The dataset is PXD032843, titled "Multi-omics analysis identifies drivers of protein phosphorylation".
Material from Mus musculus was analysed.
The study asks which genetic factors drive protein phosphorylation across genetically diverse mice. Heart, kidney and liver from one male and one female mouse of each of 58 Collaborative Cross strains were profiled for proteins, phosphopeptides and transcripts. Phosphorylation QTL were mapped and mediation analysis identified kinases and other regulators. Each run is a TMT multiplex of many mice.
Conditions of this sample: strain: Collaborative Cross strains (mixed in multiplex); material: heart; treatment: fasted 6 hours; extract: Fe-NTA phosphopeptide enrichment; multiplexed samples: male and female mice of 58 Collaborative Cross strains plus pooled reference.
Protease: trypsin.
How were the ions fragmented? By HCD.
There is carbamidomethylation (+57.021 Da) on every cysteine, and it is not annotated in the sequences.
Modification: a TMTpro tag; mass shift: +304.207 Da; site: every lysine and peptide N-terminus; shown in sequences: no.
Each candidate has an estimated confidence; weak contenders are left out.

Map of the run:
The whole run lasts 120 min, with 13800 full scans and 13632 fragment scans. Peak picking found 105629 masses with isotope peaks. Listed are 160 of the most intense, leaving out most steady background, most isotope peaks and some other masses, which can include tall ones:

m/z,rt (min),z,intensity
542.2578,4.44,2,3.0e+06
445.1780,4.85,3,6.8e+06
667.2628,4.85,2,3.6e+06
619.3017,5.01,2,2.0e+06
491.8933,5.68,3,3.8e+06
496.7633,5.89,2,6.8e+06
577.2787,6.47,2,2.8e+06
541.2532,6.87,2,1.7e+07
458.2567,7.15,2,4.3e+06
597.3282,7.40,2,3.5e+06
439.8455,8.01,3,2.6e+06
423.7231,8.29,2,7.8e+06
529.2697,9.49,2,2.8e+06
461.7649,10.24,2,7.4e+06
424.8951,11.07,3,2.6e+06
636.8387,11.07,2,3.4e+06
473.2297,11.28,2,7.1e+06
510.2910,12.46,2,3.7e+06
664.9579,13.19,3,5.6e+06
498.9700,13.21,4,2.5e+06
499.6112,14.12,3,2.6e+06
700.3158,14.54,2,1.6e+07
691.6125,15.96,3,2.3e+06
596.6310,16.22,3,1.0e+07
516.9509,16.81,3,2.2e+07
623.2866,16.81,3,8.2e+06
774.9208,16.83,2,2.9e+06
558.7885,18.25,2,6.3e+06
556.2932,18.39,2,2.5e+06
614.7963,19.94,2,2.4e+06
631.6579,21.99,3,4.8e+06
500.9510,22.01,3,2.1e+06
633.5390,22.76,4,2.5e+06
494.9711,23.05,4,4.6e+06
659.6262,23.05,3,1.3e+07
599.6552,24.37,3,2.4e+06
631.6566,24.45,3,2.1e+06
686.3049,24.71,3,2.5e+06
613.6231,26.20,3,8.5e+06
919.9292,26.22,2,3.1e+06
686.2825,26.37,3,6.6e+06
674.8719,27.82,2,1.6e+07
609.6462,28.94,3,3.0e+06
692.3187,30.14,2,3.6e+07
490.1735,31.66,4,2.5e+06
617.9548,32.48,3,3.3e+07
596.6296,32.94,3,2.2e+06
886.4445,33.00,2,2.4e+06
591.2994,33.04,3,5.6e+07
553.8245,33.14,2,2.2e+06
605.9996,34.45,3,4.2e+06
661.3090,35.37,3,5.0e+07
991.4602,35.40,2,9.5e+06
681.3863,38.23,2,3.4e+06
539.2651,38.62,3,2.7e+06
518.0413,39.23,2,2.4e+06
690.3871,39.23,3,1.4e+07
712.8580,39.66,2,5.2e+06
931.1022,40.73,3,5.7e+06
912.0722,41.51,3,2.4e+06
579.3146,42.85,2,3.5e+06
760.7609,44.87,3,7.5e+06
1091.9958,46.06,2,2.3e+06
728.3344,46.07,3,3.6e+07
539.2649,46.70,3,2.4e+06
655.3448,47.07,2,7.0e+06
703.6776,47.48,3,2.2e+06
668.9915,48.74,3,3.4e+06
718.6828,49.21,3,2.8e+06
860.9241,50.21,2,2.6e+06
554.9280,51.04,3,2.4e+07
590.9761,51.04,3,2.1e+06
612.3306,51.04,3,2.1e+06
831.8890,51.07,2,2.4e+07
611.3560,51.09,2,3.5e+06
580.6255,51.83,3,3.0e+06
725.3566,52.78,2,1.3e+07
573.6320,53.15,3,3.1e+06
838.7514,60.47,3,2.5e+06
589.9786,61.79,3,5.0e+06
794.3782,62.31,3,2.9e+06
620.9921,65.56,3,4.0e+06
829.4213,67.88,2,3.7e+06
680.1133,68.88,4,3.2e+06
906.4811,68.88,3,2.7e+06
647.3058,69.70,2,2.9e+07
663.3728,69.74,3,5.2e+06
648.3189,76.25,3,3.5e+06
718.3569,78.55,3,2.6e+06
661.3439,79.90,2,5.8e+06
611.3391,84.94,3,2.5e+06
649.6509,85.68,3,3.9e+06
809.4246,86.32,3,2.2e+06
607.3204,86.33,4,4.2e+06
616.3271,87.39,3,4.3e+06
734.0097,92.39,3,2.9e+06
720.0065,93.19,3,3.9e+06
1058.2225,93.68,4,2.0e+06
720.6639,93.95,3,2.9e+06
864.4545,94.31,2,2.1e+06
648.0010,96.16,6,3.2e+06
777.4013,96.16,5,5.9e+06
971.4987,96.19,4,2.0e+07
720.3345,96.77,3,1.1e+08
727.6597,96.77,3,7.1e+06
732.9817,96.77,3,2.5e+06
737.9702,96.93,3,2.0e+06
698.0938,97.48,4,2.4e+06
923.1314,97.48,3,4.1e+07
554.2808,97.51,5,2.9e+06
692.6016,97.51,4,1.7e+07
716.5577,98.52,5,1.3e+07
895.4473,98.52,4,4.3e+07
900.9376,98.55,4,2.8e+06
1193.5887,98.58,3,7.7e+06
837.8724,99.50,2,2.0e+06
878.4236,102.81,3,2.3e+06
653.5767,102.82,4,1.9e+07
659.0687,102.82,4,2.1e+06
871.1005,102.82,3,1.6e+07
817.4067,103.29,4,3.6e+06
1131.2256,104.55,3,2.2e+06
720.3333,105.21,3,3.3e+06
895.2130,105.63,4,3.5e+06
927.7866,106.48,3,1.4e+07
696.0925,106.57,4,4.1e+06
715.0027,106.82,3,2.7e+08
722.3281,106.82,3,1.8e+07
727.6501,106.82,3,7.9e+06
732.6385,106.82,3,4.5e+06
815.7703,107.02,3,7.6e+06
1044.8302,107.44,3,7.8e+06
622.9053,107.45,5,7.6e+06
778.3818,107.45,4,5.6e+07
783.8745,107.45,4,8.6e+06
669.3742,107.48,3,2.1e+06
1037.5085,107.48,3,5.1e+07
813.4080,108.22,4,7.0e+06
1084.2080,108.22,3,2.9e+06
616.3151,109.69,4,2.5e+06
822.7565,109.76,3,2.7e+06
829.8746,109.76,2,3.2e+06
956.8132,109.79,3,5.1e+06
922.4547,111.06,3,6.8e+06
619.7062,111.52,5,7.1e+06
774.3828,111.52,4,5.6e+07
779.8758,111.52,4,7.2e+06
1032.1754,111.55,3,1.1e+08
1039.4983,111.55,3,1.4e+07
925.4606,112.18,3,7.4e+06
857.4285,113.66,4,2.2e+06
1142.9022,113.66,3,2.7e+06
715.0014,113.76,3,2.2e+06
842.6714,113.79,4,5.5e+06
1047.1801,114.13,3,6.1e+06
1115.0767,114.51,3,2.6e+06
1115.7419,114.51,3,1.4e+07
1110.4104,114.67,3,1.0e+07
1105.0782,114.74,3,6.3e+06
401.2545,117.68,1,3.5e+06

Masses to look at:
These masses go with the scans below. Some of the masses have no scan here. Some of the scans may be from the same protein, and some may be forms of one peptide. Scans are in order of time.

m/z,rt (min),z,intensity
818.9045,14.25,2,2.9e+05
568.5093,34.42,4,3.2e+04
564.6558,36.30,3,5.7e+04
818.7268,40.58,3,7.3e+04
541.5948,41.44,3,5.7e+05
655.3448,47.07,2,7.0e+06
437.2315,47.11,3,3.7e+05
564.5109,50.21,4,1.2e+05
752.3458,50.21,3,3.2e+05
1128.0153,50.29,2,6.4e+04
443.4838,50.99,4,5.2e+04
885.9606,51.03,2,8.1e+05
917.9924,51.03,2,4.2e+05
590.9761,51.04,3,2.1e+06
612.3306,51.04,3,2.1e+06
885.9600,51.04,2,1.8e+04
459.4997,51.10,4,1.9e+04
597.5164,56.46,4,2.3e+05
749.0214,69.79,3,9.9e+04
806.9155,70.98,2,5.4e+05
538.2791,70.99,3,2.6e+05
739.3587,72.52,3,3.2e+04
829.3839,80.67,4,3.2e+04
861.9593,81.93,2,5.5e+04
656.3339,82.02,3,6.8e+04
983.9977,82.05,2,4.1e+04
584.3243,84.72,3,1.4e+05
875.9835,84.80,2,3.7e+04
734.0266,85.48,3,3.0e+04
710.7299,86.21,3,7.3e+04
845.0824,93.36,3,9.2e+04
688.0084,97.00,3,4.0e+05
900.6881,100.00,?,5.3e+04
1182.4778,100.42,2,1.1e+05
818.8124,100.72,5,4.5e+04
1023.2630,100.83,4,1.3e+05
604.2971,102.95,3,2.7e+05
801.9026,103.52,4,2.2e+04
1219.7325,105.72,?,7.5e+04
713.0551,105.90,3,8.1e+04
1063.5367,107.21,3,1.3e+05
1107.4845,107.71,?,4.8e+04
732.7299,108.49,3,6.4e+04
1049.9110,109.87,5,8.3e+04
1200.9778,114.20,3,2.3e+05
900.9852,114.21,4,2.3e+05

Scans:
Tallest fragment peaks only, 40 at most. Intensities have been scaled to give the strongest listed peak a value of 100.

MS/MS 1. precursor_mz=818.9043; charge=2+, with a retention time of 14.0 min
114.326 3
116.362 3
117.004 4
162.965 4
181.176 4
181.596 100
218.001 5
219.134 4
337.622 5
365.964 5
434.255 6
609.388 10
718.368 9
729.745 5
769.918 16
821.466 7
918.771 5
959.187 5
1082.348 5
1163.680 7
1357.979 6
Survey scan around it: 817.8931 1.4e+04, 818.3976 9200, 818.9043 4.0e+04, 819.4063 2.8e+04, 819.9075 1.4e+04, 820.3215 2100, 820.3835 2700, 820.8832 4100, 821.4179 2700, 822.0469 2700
ID: ESQS(+79.97)PDSAK, 70% or ES(+79.97)QSPDSAK, 15%
Too few site-determining ions to place the modification firmly.
Protein: Isoform 5 of Sorbin and SH3 domain-containing protein 2 (Sorbs2, Q3UTJ2-5) (or a close relative)
Matched peaks (top candidate): b1 = 434.255; y3 = 609.388; b4-H3PO4 = 718.368; prec-H3PO4²⁺ = 769.918; y5 = 821.466

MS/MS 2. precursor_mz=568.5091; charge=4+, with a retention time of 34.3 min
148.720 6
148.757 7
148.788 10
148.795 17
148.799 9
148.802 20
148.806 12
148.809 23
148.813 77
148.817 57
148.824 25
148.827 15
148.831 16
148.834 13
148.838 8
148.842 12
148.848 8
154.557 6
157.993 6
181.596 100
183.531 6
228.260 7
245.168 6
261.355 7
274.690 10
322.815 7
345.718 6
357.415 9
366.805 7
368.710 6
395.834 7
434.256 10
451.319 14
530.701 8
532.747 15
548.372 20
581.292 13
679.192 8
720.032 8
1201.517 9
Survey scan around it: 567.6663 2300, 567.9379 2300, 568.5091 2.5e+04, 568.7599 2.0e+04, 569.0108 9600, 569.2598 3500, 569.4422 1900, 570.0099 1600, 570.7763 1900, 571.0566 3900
ID: EM(+15.99)LAS(+79.97)DDEEESSPK, 60% or EM(+15.99)LASDDEEESS(+79.97)PK, 20% or EM(+15.99)LASDDEEES(+79.97)SPK, 10%
Too few site-determining ions to place the modification firmly.
Protein: Nexilin (Nexn, Q7TPW1)
Matched peaks (top candidate): y2²⁺ = 274.690; b1 = 434.256; y1 = 451.319; y2 = 548.372; b2 = 581.292

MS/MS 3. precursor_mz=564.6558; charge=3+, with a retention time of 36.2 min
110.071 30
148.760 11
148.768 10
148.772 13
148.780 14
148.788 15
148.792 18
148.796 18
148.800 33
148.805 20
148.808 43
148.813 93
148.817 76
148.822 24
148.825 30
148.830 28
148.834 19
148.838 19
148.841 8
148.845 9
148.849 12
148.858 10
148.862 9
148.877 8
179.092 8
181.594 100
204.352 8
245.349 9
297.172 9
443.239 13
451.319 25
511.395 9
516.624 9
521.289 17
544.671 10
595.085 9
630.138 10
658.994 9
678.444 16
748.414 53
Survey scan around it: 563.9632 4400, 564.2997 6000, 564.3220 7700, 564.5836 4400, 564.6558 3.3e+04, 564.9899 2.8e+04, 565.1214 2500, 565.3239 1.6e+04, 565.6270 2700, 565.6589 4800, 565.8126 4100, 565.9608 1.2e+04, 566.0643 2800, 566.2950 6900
ID: TDLNHENLK, 75% or none of these, 25%
Protein: Creatine kinase M-type (Ckm, P07310), if the peptide is right
Matched peaks: Imm-H = 110.071; b5²⁺ = 443.239; y1 = 451.319; b2 = 521.289; y3 = 678.444; b4 = 748.414

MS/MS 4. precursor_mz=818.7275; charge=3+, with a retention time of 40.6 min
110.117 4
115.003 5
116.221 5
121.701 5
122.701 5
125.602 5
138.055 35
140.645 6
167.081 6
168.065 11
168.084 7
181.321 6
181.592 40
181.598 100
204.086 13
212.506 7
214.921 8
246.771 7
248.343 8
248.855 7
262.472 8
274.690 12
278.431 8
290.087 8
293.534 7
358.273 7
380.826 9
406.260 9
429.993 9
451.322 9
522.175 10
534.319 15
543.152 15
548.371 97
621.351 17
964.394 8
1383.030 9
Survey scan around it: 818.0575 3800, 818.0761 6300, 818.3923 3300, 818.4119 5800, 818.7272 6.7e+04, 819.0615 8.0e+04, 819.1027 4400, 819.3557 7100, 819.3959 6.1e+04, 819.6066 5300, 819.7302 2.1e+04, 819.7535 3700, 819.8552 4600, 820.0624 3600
ID: TQSS(+79.97)SCEDLPSTTQPK, 35% or TQSSS(+79.97)CEDLPSTTQPK, 25% or TQSSSCEDLPS(+79.97)TTQPK, 15% or TQSSSCEDLPST(+79.97)TQPK, 10% or none of these, 15%
Too few site-determining ions to place the modification firmly.
Protein: Isoform 3 of Peripheral plasma membrane protein CASK (Cask, O70589-3), if the peptide is right
Matched peaks (top candidate): y2²⁺ = 274.690; b1 = 406.260; y1 = 451.322; b2 = 534.319; y2 = 548.371; b3 = 621.351

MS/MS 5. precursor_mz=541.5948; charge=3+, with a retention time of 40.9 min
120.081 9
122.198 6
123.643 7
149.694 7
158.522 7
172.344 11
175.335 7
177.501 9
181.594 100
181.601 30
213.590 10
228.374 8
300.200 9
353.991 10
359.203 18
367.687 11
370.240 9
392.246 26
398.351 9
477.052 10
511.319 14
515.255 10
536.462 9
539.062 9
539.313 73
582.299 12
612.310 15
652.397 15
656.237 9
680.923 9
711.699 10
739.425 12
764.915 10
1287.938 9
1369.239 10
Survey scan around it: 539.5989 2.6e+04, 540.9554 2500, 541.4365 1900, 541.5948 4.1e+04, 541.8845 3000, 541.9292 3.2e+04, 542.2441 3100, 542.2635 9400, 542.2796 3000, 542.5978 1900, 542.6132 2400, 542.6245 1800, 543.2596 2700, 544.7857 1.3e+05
ID: SFISSSPSS(+79.97)PSR, 75% or SFISSSPS(+79.97)SPSR, 20%
Too few site-determining ions to place the modification firmly.
Protein: Isoform 5 of Sorbin and SH3 domain-containing protein 2 (Sorbs2, Q3UTJ2-5) (or a close relative)
Matched peaks (top candidate): Imm-F = 120.081; y3 = 359.203; b1 = 392.246; a2 = 511.319; y5-H3PO4 = 515.255; b2 = 539.313; y6-H3PO4 = 612.310; b3 = 652.397; b4 = 739.425

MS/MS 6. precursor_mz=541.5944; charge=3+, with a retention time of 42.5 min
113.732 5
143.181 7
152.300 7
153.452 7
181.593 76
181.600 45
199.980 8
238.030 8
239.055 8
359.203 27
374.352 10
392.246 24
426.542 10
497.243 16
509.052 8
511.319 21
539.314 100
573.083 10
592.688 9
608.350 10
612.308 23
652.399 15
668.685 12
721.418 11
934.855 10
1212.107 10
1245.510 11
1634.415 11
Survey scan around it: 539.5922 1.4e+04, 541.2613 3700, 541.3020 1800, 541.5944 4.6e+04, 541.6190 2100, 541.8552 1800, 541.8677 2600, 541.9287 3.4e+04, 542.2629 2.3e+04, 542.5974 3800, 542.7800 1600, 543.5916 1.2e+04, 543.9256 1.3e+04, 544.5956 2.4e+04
ID: SFISSSPSS(+79.97)PSR, 60% or SFISSSPS(+79.97)SPSR, 15% or SFISSS(+79.97)PSSPSR, 10% or none of these, 15%
Too few site-determining ions to place the modification firmly.
Protein: Isoform 5 of Sorbin and SH3 domain-containing protein 2 (Sorbs2, Q3UTJ2-5) (or a close relative)
Matched peaks (top candidate): y3 = 359.203; b1 = 392.246; a2 = 511.319; b2 = 539.314; y6-H3PO4 = 612.308; b3 = 652.399; b4-H2O = 721.418

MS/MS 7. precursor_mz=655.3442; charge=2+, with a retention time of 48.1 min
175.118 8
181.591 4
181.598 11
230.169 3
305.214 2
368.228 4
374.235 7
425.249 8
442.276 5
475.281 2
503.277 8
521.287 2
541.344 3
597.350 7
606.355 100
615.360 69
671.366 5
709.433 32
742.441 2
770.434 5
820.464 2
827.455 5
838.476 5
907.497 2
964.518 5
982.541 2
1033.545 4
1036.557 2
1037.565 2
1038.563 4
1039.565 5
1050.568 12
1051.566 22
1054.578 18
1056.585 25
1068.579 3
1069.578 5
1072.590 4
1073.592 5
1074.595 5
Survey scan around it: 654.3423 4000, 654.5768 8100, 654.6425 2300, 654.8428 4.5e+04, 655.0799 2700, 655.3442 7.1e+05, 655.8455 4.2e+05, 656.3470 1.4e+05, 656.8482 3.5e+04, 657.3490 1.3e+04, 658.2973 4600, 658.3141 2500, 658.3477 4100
ID: S(+79.97)EPAVGPLR, 99%
Protein: Isoform 5 of Sorbin and SH3 domain-containing protein 2 (Sorbs2, Q3UTJ2-5) (or a close relative)
Matched peaks: y1 = 175.118; tag ion = 305.214; y3-NH3 = 368.228; y4-NH3 = 425.249; y4 = 442.276; b2-H3PO4 = 503.277; y5 = 541.344; prec-H3PO4²⁺ = 606.355; b4-H3PO4 = 671.366; y7 = 709.433; b5-H3PO4 = 770.434; y8-H2O = 820.464; b6-H3PO4 = 827.455; y8 = 838.476

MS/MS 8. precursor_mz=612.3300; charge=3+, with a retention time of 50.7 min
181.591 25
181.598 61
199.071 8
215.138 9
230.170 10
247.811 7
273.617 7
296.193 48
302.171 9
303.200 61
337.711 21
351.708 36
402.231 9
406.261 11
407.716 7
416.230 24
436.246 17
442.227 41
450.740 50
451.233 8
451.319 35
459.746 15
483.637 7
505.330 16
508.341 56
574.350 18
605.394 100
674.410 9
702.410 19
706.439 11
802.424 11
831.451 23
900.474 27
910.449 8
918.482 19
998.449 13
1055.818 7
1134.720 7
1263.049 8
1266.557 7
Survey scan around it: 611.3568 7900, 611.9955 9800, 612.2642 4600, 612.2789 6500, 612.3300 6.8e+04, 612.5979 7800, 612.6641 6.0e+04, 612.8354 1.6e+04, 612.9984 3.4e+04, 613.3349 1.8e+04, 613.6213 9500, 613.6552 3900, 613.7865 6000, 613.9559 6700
ID: TVS(+79.97)QESLTPGK, 99%
Protein: Nexilin (Nexn, Q7TPW1)
Matched peaks: int LT = 215.138; int SLT = 302.171; y3²⁺ = 303.200; b1 = 406.261; y1 = 451.319; b2 = 505.330; y2 = 508.341; b3-H3PO4 = 574.350; y3 = 605.394; b4-H3PO4 = 702.410; y4 = 706.439; b5-H3PO4 = 831.451; b6-H3PO4 = 918.482; b6-H2O = 998.449

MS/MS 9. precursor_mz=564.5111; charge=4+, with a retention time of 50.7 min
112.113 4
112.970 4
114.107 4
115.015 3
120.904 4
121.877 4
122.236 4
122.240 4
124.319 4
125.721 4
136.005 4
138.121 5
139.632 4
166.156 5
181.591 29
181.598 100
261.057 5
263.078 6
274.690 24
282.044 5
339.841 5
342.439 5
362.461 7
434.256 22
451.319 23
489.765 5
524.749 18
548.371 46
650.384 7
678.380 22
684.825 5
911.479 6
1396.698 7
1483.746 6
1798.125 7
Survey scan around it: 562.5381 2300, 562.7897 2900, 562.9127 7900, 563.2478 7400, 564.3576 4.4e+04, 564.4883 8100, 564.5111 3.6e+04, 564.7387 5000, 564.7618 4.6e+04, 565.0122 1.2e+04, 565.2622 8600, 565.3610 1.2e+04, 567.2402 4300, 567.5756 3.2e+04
ID: EMLAS(+79.97)DDEEESSPK, 55% or EMLASDDEEESS(+79.97)PK, 25% or EMLASDDEEES(+79.97)SPK, 10%
Too few site-determining ions to place the modification firmly.
Protein: Nexilin (Nexn, Q7TPW1)
Matched peaks (top candidate): y2²⁺ = 274.690; b1 = 434.256; y1 = 451.319; y2 = 548.371; a3 = 650.384; b3 = 678.380

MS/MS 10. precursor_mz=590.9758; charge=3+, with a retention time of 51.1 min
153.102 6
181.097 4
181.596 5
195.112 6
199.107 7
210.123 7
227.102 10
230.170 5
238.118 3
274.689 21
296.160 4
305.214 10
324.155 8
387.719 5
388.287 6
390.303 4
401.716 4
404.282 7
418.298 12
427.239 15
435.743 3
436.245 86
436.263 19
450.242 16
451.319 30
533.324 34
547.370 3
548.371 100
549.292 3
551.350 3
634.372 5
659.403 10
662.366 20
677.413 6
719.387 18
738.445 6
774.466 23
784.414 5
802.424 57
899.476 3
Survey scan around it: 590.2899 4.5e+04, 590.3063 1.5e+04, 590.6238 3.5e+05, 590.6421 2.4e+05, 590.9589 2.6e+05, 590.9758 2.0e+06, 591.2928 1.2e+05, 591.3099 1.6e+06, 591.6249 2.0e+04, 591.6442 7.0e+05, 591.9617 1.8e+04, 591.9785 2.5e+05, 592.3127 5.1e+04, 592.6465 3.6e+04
ID: LDEGT(+79.97)PPEPK, 99%
Protein: Talin 2 (Tln2, A0A1L1SQ51)
Matched peaks: int PP = 195.112; int PE-CO = 199.107; int PE = 227.102; y2²⁺ = 274.689; tag ion = 305.214; int PPE = 324.155; a1 = 390.303; b1 = 418.298; y5²⁺ = 436.263; y1 = 451.319; b2 = 533.324; y2 = 548.371; a3 = 634.372; y3-H2O = 659.403; b3 = 662.366; y3 = 677.413; b4 = 719.387; y4 = 774.466; b5-H3PO4 = 802.424; b6-H3PO4 = 899.476

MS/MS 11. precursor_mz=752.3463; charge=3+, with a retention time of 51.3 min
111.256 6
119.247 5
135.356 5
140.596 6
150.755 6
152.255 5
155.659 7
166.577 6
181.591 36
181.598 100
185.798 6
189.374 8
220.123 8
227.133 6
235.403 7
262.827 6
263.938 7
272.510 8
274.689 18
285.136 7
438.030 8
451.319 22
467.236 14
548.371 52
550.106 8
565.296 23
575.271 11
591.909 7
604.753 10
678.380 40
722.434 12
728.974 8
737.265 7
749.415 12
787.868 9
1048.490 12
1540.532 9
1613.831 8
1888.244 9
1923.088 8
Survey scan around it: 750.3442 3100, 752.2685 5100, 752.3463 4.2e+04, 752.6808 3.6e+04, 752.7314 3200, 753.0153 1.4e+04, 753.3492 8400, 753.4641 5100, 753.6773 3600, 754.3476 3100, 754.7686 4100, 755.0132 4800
ID: EMLAS(+79.97)DDEEESSPK, 99%
Protein: Nexilin (Nexn, Q7TPW1)
Matched peaks: y2²⁺ = 274.689; y1 = 451.319; y2 = 548.371; b2 = 565.296; b3 = 678.380; y4 = 722.434; b4 = 749.415; b7-H3PO4 = 1048.490

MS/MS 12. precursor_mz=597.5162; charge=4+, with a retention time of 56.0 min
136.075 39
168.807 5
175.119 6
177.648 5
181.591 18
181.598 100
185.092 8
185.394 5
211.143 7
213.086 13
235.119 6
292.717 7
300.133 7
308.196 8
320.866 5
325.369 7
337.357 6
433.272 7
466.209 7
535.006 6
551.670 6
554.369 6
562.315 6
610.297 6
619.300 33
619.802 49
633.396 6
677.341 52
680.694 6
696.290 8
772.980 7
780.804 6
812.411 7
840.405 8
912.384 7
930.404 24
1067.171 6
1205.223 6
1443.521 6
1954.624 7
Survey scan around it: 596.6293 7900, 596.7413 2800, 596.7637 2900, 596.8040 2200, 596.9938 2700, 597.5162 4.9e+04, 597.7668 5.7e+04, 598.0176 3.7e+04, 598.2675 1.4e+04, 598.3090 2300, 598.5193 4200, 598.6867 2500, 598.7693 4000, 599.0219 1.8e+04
ID: GAEDYPDPPLPHSYS(+79.97)SDR, 30% or GAEDYPDPPLPHS(+79.97)YSSDR, 30% or GAEDYPDPPLPHSYSS(+79.97)DR, 30%
Too few site-determining ions to place the modification firmly.
Protein: Isoform 5 of Sorbin and SH3 domain-containing protein 2 (Sorbs2, Q3UTJ2-5) (or a close relative)
Matched peaks (top candidate): Imm-Y = 136.075; y1 = 175.119; int PPL = 308.196; b2 = 433.272; b3 = 562.315; y11-H3PO4²⁺ = 619.300; y11-H3PO4²⁺ 13C = 619.802; b4 = 677.341; y6-H3PO4 = 696.290; a5 = 812.411; b5 = 840.405; y8-H3PO4 = 930.404

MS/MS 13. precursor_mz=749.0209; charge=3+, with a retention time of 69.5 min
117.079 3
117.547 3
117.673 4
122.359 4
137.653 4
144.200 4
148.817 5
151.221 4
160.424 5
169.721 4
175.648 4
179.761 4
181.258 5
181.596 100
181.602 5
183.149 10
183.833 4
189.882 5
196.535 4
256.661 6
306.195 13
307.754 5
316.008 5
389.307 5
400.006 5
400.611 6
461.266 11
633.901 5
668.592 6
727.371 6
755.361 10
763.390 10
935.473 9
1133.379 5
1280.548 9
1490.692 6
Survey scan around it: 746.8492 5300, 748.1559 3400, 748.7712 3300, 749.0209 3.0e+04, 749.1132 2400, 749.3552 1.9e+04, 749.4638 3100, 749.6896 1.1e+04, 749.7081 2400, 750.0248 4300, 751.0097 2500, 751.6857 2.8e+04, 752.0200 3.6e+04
ID: SS(+79.97)PVPIDDDTASIVSSDR, 75% or S(+79.97)SPVPIDDDTASIVSSDR, 15%
Too few site-determining ions to place the modification firmly.
Protein: Leucine-rich repeat flightless-interacting protein 2 (Lrrfip2, A0A668KLE1)
Matched peaks (top candidate): b2-H3PO4 = 461.266; a4 = 727.371; b4 = 755.361; y7 = 763.390; y9 = 935.473; y12 = 1280.548; y14 = 1490.692

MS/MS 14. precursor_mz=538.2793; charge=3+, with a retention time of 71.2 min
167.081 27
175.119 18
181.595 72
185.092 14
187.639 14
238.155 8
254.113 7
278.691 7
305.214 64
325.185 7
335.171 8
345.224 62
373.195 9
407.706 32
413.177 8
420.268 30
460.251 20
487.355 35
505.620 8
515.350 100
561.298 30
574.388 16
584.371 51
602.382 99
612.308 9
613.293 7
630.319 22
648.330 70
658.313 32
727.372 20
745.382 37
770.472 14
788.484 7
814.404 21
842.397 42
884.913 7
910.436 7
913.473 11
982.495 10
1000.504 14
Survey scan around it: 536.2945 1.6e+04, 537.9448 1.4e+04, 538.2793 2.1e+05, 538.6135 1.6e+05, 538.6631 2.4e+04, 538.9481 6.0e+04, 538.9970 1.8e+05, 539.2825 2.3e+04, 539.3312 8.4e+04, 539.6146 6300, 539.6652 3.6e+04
ID: PLSVS(+79.97)PSTDGLR, 99%
Protein: Isoform 5 of Sorbin and SH3 domain-containing protein 2 (Sorbs2, Q3UTJ2-5) (or a close relative)
Matched peaks: int PS-H2O = 167.081; y1 = 175.119; int PS = 185.092; tag ion = 305.214; y3 = 345.224; y7²⁺ = 373.195; y8-H3PO4²⁺ = 407.706; y4 = 460.251; a2 = 487.355; prec-H3PO4³⁺ = 505.620; b2 = 515.350; y5 = 561.298; a3 = 574.388; b3-H2O = 584.371; b3 = 602.382; y6-H2O = 630.319; y6 = 648.330; y7-H2O = 727.372; y7 = 745.382; b5-H3PO4 = 770.472; y8-H3PO4 = 814.404; y9-H3PO4 = 913.473; y10-H3PO4 = 1000.504

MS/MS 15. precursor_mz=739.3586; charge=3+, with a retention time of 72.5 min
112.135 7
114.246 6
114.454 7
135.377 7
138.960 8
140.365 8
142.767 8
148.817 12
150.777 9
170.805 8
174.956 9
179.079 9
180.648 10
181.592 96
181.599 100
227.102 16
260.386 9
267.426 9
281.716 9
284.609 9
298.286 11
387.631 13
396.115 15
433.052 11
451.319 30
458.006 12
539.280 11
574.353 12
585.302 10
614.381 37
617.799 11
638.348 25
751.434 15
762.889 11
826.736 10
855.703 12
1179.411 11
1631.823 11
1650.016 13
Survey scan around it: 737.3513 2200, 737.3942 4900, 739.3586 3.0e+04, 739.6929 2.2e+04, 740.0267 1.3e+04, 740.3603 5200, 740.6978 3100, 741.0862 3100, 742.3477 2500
ID: SM(+15.99)VLDDDS(+79.97)PEIYK, 90%
Protein: Nexilin (Nexn, Q7TPW1)
Matched peaks: y1 = 451.319; b2 = 539.280; b3-CH4SO = 574.353; y2 = 614.381; b3 = 638.348; b4 = 751.434

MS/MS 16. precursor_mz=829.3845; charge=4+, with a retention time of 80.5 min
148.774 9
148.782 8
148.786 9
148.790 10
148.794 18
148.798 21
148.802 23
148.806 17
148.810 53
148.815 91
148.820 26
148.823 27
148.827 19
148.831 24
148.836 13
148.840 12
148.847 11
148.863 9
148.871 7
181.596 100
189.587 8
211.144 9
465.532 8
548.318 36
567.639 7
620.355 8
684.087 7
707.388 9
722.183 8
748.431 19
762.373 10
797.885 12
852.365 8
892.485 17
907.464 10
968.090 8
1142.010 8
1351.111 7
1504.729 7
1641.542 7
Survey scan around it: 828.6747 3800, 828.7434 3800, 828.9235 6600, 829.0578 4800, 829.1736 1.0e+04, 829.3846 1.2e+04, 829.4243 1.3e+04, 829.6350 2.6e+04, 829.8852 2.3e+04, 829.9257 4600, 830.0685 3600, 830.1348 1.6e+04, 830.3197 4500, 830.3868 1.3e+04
ID: SLDSAETYSQHAQS(+79.97)LDGTM(+15.99)GSSIPLYR, 50% or SLDSAETYSQHAQSLDGT(+79.97)M(+15.99)GSSIPLYR, 30% or none of these, 20%
Too few site-determining ions to place the modification firmly.
Protein: Isoform 5 of Sorbin and SH3 domain-containing protein 2 (Sorbs2, Q3UTJ2-5) (or a close relative), if the peptide is right
Matched peaks (top candidate): y4 = 548.318; b3 = 620.355; b4 = 707.388; y6 = 748.431; b11²⁺ = 762.373; b12²⁺ = 797.885; y15-NH3²⁺ = 852.365; y8 = 892.485; b6 = 907.464

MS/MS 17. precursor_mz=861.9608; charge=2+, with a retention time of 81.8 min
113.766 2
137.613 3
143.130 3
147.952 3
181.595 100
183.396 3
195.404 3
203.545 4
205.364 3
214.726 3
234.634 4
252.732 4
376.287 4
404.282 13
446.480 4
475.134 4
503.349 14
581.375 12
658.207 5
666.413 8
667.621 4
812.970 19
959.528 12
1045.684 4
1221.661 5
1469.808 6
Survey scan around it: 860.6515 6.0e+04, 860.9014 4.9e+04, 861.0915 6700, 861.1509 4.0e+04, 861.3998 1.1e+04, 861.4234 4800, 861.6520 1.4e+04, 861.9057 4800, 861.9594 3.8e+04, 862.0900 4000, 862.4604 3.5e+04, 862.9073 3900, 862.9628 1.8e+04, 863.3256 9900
ID: VVYPPDS(+79.97)PVPLR, 90%
Protein: Paxillin (Pxn, A0A1D5RMM8)
Matched peaks: a1 = 376.287; b1 = 404.282; b2 = 503.349; y5 = 581.375; b3 = 666.413; prec-H3PO4²⁺ = 812.970; y9-H3PO4 = 959.528; y11-H3PO4 = 1221.661

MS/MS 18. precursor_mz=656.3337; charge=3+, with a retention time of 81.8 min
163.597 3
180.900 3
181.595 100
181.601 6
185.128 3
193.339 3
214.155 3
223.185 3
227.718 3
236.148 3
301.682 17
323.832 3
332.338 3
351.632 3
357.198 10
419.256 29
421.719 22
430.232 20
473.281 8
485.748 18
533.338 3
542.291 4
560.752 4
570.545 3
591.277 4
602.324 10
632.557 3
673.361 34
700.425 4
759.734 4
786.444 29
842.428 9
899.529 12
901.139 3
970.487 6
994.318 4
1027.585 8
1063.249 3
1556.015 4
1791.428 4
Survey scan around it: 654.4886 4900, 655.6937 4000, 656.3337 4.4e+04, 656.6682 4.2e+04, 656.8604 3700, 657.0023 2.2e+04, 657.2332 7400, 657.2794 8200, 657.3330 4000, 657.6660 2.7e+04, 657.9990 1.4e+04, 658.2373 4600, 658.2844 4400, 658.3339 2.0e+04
ID: NPS(+79.97)QEQLIAELQGR, 99%
Protein: Paxillin (Pxn, A0A1D5RMM8)
Matched peaks: b1 = 419.256; y4 = 473.281; y5 = 602.324; y6 = 673.361; y7 = 786.444; b5-H3PO4 = 842.428; y8 = 899.529; b6-H3PO4 = 970.487; y9 = 1027.585

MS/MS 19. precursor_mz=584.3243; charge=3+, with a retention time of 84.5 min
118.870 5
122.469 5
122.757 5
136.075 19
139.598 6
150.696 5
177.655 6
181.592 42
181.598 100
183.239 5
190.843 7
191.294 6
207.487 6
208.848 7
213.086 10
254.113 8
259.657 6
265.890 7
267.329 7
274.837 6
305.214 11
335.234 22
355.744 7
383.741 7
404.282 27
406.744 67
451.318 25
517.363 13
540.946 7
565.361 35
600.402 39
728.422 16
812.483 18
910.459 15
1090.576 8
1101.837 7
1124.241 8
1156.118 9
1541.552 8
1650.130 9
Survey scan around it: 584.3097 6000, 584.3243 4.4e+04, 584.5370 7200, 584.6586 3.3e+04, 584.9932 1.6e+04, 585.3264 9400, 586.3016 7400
ID: VLT(+79.97)PDLYNK, 99%
Protein: Creatine kinase M-type (Ckm, P07310)
Matched peaks: Imm-Y = 136.075; tag ion = 305.214; b1 = 404.282; y1 = 451.318; b2 = 517.363; y2 = 565.361; b3-H3PO4 = 600.402; y3 = 728.422; b5-H3PO4 = 812.483; b5 = 910.459

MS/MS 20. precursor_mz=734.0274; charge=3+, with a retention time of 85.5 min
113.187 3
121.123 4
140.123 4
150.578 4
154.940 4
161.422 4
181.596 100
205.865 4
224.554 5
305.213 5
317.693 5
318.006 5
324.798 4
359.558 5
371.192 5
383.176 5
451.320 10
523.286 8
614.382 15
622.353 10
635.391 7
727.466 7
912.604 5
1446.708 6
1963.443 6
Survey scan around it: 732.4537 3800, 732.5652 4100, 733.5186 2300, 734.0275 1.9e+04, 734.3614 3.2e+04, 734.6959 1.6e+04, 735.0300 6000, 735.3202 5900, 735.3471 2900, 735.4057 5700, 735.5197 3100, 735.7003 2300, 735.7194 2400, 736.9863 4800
Compared with scan 15, this peptide measures about 15.99 Da lighter. Recurring here: scan 15's y1 and y2. Moved by the same mass: scan 15's b2 to 523.286, b3 to 622.353.
ID: SMVLDDDS(+79.97)PEIYK, 90%
Protein: Nexilin (Nexn, Q7TPW1)
Matched peaks: tag ion = 305.213; y1 = 451.320; b2 = 523.286; y2 = 614.382; b3 = 622.353; y3 = 727.466

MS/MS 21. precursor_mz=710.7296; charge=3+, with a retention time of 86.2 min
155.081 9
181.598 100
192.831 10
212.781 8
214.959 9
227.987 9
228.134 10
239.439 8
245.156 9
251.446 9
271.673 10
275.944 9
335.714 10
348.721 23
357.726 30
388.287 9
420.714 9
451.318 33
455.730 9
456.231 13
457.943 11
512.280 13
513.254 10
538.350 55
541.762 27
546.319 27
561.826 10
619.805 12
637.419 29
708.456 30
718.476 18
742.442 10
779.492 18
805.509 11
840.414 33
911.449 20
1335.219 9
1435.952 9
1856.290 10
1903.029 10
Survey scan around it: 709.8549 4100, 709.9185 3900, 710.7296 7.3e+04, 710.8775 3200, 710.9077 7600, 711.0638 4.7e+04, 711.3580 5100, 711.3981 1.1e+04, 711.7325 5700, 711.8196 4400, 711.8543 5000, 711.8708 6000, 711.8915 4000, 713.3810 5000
ID: ATS(+79.97)PVANGGVLAAVSK, 90% or AT(+79.97)SPVANGGVLAAVSK, 10%
Too few site-determining ions to place the modification firmly.
Protein: Protein KTI12 homolog (Kti12, Q9D1R2)
Matched peaks (top candidate): y1 = 451.318; y2 = 538.350; b3-H3PO4 = 546.319; y3 = 637.419; y4 = 708.456; b5-H3PO4 = 742.442; y5 = 779.492; b5 = 840.414; b6 = 911.449

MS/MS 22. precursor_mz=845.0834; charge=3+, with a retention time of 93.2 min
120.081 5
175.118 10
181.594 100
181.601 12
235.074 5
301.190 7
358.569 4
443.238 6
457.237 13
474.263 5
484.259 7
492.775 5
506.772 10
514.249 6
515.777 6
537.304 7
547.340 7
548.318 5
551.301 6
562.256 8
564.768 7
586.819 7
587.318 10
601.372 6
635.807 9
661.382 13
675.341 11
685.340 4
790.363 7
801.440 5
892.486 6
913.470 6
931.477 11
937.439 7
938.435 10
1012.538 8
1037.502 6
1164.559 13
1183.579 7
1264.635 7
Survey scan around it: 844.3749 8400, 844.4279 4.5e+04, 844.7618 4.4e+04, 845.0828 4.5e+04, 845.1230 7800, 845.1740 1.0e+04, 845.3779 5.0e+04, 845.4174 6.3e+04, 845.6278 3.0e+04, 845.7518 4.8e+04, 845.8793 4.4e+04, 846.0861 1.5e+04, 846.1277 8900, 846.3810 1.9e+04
ID: RGT(+79.97)GGVDTAAVGAVFDISNADR, 65% or RGTGGVDT(+79.97)AAVGAVFDISNADR, 30%
Too few site-determining ions to place the modification firmly.
Protein: Creatine kinase M-type (Ckm, P07310)
Matched peaks (top candidate): Imm-F = 120.081; y1 = 175.118; b3-H3PO4²⁺ = 301.190; b7²⁺ = 514.249; b8-H3PO4²⁺ = 515.777; b9-H3PO4²⁺ = 551.301; y5 = 562.256; b8²⁺ = 564.768; b10-H3PO4²⁺ = 586.819; b3-H3PO4 = 601.372; b10²⁺ = 635.807; y6 = 675.341; b11²⁺ = 685.340; y7 = 790.363; y8 = 937.439; y11 = 1164.559

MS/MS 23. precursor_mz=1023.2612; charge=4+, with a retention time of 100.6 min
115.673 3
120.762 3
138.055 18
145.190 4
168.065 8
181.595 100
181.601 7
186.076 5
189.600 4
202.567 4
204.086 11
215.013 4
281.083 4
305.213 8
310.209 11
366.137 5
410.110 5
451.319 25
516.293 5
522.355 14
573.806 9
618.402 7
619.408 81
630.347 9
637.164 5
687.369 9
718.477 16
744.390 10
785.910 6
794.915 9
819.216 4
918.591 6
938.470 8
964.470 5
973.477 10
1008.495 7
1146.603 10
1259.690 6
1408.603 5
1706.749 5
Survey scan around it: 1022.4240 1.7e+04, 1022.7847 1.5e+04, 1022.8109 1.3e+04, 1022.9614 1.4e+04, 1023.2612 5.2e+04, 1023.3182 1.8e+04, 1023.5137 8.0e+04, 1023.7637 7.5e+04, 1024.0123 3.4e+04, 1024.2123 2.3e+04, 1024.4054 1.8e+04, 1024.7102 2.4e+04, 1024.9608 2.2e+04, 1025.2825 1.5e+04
ID: RAEQIEDINNTGTES(+79.97)ASEEGDDSLLITVVPAK, 45% or RAEQIEDINNTGTESASEEGDDS(+79.97)LLITVVPAK, 20% or RAEQIEDINNTGTESAS(+79.97)EEGDDSLLITVVPAK, 15% or none of these, 20%
Too few site-determining ions to place the modification firmly.
Protein: Nexilin (Nexn, Q7TPW1), if the peptide is right
Matched peaks (top candidate): tag ion = 305.213; y3²⁺ = 310.209; y1 = 451.319; b6²⁺ = 516.293; y2 = 522.355; b7²⁺ = 573.806; y3 = 619.408; b8²⁺ = 630.347; b9²⁺ = 687.369; y4 = 718.477; b10²⁺ = 744.390; b11-H2O²⁺ = 785.910; b11²⁺ = 794.915; y6 = 918.591; b14²⁺ = 938.470; b16-H3PO4²⁺ = 1008.495; b7 = 1146.603; b8 = 1259.690

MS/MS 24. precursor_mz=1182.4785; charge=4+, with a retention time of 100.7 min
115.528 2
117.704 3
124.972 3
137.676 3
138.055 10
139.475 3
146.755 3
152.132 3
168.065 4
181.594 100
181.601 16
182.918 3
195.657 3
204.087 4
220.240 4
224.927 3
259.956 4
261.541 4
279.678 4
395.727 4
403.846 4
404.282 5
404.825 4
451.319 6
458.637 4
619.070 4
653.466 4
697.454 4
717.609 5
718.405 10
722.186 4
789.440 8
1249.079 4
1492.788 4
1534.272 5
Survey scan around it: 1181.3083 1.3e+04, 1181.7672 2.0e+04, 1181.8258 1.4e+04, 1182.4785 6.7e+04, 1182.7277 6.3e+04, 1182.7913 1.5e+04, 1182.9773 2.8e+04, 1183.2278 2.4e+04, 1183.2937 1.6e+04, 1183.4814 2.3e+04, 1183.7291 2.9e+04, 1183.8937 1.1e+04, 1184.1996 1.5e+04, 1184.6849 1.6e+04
ID: no confident match

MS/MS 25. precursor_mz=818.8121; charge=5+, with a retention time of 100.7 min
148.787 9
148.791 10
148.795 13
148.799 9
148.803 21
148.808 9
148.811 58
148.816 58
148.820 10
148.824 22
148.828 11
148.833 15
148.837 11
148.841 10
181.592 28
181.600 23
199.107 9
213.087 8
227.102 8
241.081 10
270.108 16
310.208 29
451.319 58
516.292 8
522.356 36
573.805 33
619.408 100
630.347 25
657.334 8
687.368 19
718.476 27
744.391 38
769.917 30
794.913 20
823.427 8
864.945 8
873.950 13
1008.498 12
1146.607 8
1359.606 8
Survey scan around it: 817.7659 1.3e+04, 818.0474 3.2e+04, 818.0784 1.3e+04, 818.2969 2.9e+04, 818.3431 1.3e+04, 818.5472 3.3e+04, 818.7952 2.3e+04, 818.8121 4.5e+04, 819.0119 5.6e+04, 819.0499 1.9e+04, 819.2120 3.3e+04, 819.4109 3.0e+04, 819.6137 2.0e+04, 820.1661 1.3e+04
ID: RAEQIEDINNTGTES(+79.97)ASEEGDDSLLITVVPAK, 40% or RAEQIEDINNTGTESASEEGDDSLLIT(+79.97)VVPAK, 20% or RAEQIEDINNTGT(+79.97)ESASEEGDDSLLITVVPAK, 10% or RAEQIEDINNTGTESASEEGDDS(+79.97)LLITVVPAK, 10% or none of these, 20%
Too few site-determining ions to place the modification firmly.
Protein: Nexilin (Nexn, Q7TPW1), if the peptide is right
Matched peaks (top candidate): y3²⁺ = 310.208; y1 = 451.319; b6²⁺ = 516.292; y2 = 522.356; b7²⁺ = 573.805; y3 = 619.408; b8²⁺ = 630.347; b9²⁺ = 687.368; y4 = 718.476; b10²⁺ = 744.391; b11²⁺ = 794.913; b12²⁺ = 823.427; b13-H2O²⁺ = 864.945; b13²⁺ = 873.950; b16-H3PO4²⁺ = 1008.498; b7 = 1146.607

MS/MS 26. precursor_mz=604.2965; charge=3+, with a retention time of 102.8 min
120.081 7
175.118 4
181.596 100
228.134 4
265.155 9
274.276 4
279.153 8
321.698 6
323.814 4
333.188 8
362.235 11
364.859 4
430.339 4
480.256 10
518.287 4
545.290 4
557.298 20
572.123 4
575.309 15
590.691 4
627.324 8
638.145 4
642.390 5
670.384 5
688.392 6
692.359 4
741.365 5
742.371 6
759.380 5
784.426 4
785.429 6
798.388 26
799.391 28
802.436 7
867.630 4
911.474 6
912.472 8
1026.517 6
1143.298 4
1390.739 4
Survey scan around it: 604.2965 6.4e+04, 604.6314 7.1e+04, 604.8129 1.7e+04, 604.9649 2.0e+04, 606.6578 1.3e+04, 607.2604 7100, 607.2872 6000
ID: GSS(+79.97)GLNLGNFFASR, 60% or GS(+79.97)SGLNLGNFFASR, 40%
Too few site-determining ions to place the modification firmly.
Protein: Peptidyl-glycine alpha-amidating monooxygenase (Pam, P97467)
Matched peaks (top candidate): Imm-F = 120.081; y1 = 175.118; y3 = 333.188; b1 = 362.235; y4 = 480.256; b3-H3PO4 = 518.287; b4-H3PO4 = 575.309; y5 = 627.324; b5-H3PO4 = 688.392; y6 = 741.365; y7 = 798.388; b6-H3PO4 = 802.436; y8 = 911.474

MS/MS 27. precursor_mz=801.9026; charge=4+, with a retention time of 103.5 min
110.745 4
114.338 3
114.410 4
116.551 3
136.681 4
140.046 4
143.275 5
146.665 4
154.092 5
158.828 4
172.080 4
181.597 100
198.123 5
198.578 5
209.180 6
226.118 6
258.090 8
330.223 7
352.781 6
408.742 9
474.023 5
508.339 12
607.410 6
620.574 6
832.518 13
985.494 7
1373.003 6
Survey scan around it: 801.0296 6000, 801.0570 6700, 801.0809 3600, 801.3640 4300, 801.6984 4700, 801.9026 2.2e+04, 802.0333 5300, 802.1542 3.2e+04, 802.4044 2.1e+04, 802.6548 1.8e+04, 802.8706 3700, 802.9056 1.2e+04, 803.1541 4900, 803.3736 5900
ID: SIS(+79.97)LEAVGSAGCEM(+15.99)LPCPIPQVGK, 40% or S(+79.97)ISLEAVGSAGCEM(+15.99)LPCPIPQVGK, 20% or none of these, 40%
Too few site-determining ions to place the modification firmly.
Protein: Microtubule-associated protein (Map4, A0A0G2JFH2), if the peptide is right
Matched peaks (top candidate): y2 = 508.339; y3 = 607.410; y5 = 832.518; b6 = 985.494

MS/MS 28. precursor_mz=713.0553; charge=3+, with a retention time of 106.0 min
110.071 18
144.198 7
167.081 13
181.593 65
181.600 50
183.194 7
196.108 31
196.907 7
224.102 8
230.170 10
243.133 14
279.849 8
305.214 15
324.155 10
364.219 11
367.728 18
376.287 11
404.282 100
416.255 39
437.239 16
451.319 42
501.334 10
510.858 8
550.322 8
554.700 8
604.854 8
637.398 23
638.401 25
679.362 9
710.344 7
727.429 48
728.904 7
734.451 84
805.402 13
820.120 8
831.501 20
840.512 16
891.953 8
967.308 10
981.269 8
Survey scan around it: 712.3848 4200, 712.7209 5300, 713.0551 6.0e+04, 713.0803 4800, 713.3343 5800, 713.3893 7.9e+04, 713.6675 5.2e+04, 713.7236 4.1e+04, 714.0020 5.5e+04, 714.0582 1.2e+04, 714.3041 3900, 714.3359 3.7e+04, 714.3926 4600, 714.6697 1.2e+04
ID: VPPELLEGS(+79.97)PPWK, 99%
Protein: Microtubule-associated protein (Map4, A0A0G2JFH2)
Matched peaks: int EL = 243.133; tag ion = 305.214; int PPE = 324.155; y3²⁺ = 367.728; a1 = 376.287; b1 = 404.282; y4²⁺ = 416.255; int PPEL = 437.239; y1 = 451.319; b2 = 501.334; int PPELL = 550.322; y2 = 637.398; int PPELLE = 679.362; b4 = 727.429; y3 = 734.451; y4 = 831.501; b5 = 840.512

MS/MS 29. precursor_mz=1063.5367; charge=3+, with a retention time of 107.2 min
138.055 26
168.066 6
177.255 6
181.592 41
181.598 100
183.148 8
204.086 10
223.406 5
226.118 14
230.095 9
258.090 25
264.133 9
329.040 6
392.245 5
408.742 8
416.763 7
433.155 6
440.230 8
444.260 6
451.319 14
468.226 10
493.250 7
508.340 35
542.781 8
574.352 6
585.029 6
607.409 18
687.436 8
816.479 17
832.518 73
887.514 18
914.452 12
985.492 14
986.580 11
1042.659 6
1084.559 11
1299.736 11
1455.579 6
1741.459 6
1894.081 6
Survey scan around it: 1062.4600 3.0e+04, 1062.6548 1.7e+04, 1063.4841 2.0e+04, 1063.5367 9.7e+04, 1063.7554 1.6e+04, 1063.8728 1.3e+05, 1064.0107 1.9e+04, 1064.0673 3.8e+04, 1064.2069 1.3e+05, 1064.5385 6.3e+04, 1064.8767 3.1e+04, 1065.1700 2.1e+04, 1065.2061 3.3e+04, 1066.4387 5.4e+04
ID: SIS(+79.97)LEAVGSAGCEMLPCPIPQVGK, 98%
Protein: Microtubule-associated protein (Map4, A0A0G2JFH2)
Matched peaks: int PQ = 226.118; int PC-CO = 230.095; int PC = 258.090; b1 = 392.245; y5²⁺ = 416.763; y1 = 451.319; int LPCP = 468.226; y2 = 508.340; b3-H3PO4 = 574.352; y3 = 607.409; b4-H3PO4 = 687.436; b5-H3PO4 = 816.479; y5 = 832.518; b6-H3PO4 = 887.514; b5 = 914.452; b6 = 985.492; b7-H3PO4 = 986.580; y7 = 1042.659; b7 = 1084.559; y9 = 1299.736

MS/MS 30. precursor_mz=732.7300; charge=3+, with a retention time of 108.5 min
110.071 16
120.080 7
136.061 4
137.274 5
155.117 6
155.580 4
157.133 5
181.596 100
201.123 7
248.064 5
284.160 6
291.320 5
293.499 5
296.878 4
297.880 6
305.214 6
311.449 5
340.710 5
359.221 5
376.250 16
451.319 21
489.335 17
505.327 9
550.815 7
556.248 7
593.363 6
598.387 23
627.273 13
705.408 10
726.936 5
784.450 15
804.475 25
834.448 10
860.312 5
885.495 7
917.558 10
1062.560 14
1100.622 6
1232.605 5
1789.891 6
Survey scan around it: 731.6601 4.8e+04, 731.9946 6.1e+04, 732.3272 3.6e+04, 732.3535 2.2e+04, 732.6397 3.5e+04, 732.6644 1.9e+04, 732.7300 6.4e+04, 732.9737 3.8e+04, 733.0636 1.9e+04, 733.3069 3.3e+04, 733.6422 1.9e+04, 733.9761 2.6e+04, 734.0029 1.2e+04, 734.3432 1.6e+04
ID: LSVEALNS(+79.97)LTGEFK, 99%
Protein: Creatine kinase M-type (Ckm, P07310)
Matched peaks: Imm-F = 120.080; tag ion = 305.214; y1 = 451.319; b2 = 505.327; y2 = 598.387; y4 = 784.450; b5 = 804.475; y5 = 885.495; b6 = 917.558; b8-H3PO4 = 1100.622

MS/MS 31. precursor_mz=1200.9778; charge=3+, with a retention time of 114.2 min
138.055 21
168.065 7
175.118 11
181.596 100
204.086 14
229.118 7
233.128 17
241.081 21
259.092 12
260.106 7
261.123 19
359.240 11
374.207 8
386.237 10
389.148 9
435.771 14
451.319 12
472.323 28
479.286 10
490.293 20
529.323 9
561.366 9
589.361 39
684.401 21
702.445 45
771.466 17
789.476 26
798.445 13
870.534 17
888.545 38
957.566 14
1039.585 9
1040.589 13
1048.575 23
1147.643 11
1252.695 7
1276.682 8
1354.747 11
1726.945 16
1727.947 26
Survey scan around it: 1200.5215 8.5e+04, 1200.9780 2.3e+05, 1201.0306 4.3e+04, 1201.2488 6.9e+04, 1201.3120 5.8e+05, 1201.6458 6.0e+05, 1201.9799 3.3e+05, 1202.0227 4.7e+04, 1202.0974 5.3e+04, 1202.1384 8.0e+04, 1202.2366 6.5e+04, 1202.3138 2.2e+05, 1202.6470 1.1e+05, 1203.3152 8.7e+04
ID: GQVLSVCVEEENIIPYITNVLQNPDLALR, 99%
Protein: Clathrin heavy chain 1 (Cltc, Q68FD5)
Matched peaks: y1 = 175.118; int VE = 229.118; int PY-CO = 233.128; int EE-H2O = 241.081; int EE = 259.092; int VC = 260.106; int PY = 261.123; y3 = 359.240; int IPY = 374.207; int CVE = 389.148; y4 = 472.323; b2 = 490.293; a3 = 561.366; b3 = 589.361; y6 = 684.401; b4 = 702.445; b5-H2O = 771.466; b5 = 789.476; y7 = 798.445; b6-H2O = 870.534; b6 = 888.545; y9 = 1039.585; b7 = 1048.575; b8 = 1147.643; y11 = 1252.695; b9 = 1276.682; y15 = 1726.945; y15 13C = 1727.947

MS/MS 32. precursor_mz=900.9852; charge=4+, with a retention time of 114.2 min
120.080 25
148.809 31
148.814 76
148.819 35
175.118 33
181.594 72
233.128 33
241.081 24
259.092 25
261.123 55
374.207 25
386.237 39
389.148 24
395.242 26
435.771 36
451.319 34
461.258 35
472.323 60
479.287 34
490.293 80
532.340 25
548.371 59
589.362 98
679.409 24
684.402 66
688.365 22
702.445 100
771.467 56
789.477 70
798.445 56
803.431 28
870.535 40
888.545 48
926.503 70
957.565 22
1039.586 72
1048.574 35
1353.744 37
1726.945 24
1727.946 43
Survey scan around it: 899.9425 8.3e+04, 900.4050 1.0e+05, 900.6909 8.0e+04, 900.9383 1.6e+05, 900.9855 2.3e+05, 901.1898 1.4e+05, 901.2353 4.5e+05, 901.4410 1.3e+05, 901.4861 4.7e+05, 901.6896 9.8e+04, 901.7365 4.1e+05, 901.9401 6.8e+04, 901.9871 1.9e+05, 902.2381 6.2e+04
Same neutral mass as scan 31, in a different charge state and at about the same time. The peaks in common include that scan's b6, b7, y1, y4, y6, y7, y9 and y15.
ID: GQVLSVCVEEENIIPYITNVLQNPDLALR, 99%
Protein: Clathrin heavy chain 1 (Cltc, Q68FD5)
Matched peaks: y1 = 175.118; int PY-CO = 233.128; int EE-H2O = 241.081; int EE = 259.092; int PY = 261.123; int IPY = 374.207; int CVE = 389.148; y4 = 472.323; b2 = 490.293; b3 = 589.362; y6 = 684.402; int PYITNV = 688.365; b4 = 702.445; b5-H2O = 771.467; b5 = 789.477; y7 = 798.445; b6-H2O = 870.535; b6 = 888.545; y8 = 926.503; y9 = 1039.586; b7 = 1048.574; y12 = 1353.744; y15 = 1726.945; y15 13C = 1727.946

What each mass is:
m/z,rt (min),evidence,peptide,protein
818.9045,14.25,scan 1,ESQS(+79.97)PDSAK (site uncertain),Sorbs2 (or a close relative)
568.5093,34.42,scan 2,EM(+15.99)LAS(+79.97)DDEEESSPK (site uncertain),Nexn
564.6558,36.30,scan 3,TDLNHENLK (uncertain),"Ckm, if the peptide is right"
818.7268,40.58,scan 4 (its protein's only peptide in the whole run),TQSS(+79.97)SCEDLPSTTQPK (only a guess),"Cask, if the peptide is right (rests on one peptide)"
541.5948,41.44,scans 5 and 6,SFISSSPSS(+79.97)PSR (site uncertain),Sorbs2 (or a close relative)
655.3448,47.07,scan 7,S(+79.97)EPAVGPLR,Sorbs2 (or a close relative)
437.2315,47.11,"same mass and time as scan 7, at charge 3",S(+79.97)EPAVGPLR,Sorbs2 (or a close relative)
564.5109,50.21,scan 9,EMLAS(+79.97)DDEEESSPK (site uncertain),Nexn
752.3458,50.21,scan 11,EMLAS(+79.97)DDEEESSPK,Nexn
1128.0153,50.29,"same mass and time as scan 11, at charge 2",EMLAS(+79.97)DDEEESSPK,Nexn
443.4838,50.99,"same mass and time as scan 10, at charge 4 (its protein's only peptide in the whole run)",LDEGT(+79.97)PPEPK,Tln2 (rests on one peptide)
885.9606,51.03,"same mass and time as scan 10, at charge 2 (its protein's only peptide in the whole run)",LDEGT(+79.97)PPEPK,Tln2 (rests on one peptide)
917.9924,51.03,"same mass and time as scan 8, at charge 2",TVS(+79.97)QESLTPGK,Nexn
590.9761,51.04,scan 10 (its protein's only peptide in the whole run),LDEGT(+79.97)PPEPK,Tln2 (rests on one peptide)
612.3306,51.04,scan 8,TVS(+79.97)QESLTPGK,Nexn
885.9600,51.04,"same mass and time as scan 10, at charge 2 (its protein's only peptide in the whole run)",LDEGT(+79.97)PPEPK,Tln2 (rests on one peptide)
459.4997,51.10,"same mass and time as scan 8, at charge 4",TVS(+79.97)QESLTPGK,Nexn
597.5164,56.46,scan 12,GAEDYPDPPLPHSYS(+79.97)SDR (site uncertain),Sorbs2 (or a close relative)
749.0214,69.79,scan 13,SS(+79.97)PVPIDDDTASIVSSDR (site uncertain),Lrrfip2
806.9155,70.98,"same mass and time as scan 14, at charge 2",PLSVS(+79.97)PSTDGLR,Sorbs2 (or a close relative)
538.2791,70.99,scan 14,PLSVS(+79.97)PSTDGLR,Sorbs2 (or a close relative)
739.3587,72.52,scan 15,SM(+15.99)VLDDDS(+79.97)PEIYK,Nexn
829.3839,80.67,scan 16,SLDSAETYSQHAQS(+79.97)LDGTM(+15.99)GSSIPLYR (only a guess),"Sorbs2 (or a close relative), if the peptide is right"
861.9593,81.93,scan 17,VVYPPDS(+79.97)PVPLR,Pxn
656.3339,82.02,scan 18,NPS(+79.97)QEQLIAELQGR,Pxn
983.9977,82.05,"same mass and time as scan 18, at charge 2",NPS(+79.97)QEQLIAELQGR,Pxn
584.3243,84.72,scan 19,VLT(+79.97)PDLYNK,Ckm
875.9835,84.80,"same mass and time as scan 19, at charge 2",VLT(+79.97)PDLYNK,Ckm
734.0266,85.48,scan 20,SMVLDDDS(+79.97)PEIYK,Nexn
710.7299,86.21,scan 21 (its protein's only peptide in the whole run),ATS(+79.97)PVANGGVLAAVSK (site uncertain),Kti12 (rests on one peptide)
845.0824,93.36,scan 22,RGT(+79.97)GGVDTAAVGAVFDISNADR (site uncertain),Ckm
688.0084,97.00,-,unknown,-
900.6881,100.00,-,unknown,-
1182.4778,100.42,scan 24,unknown,-
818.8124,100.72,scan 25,RAEQIEDINNTGTES(+79.97)ASEEGDDSLLITVVPAK (only a guess),"Nexn, if the peptide is right"
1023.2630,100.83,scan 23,RAEQIEDINNTGTES(+79.97)ASEEGDDSLLITVVPAK (only a guess),"Nexn, if the peptide is right"
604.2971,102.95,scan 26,GSS(+79.97)GLNLGNFFASR (site uncertain),Pam
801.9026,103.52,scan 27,SIS(+79.97)LEAVGSAGCEM(+15.99)LPCPIPQVGK (only a guess),"Map4, if the peptide is right"
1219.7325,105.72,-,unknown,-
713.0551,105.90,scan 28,VPPELLEGS(+79.97)PPWK,Map4
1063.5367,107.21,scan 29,SIS(+79.97)LEAVGSAGCEMLPCPIPQVGK,Map4
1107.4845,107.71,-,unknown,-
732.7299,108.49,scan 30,LSVEALNS(+79.97)LTGEFK,Ckm
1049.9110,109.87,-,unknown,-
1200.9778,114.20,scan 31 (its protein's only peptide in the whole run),GQVLSVCVEEENIIPYITNVLQNPDLALR,Cltc (rests on one peptide)
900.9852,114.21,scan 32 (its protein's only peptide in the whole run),GQVLSVCVEEENIIPYITNVLQNPDLALR,Cltc (rests on one peptide)

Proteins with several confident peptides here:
- Scans 1, 5, 6, 7, 12 and 14: 5 peptides of Isoform 5 of Sorbin and SH3 domain-containing protein 2 (Sorbs2, Q3UTJ2-5). These scans cover residues 37-45, 318-329, 403-411, 438-449 and 620-637 of its 707 residues. Each could also come from a close relative. Scan 16 may belong here too.
- Scans 2, 8, 9, 11, 15 and 20: 3 peptides of Nexilin (Nexn, Q7TPW1). These scans cover residues 12-25 and 281-304 of its 607 residues. Scans 23 and 25 may belong here too.
- Scans 17 and 18: 2 peptides of Paxillin (Pxn, A0A1D5RMM8). These scans cover residues 589-602 and 644-655 of its 1062 residues.
- Scans 19, 22 and 30: 3 peptides of Creatine kinase M-type (Ckm, P07310). These scans cover residues 33-41, 157-170 and 320-341 of its 381 residues. Scan 3 may belong here too.
- Scans 28 and 29: 2 peptides of Microtubule-associated protein (Map4, A0A0G2JFH2). These scans cover residues 64-76 and 748-771 of its 1441 residues. Scan 27 may belong here too.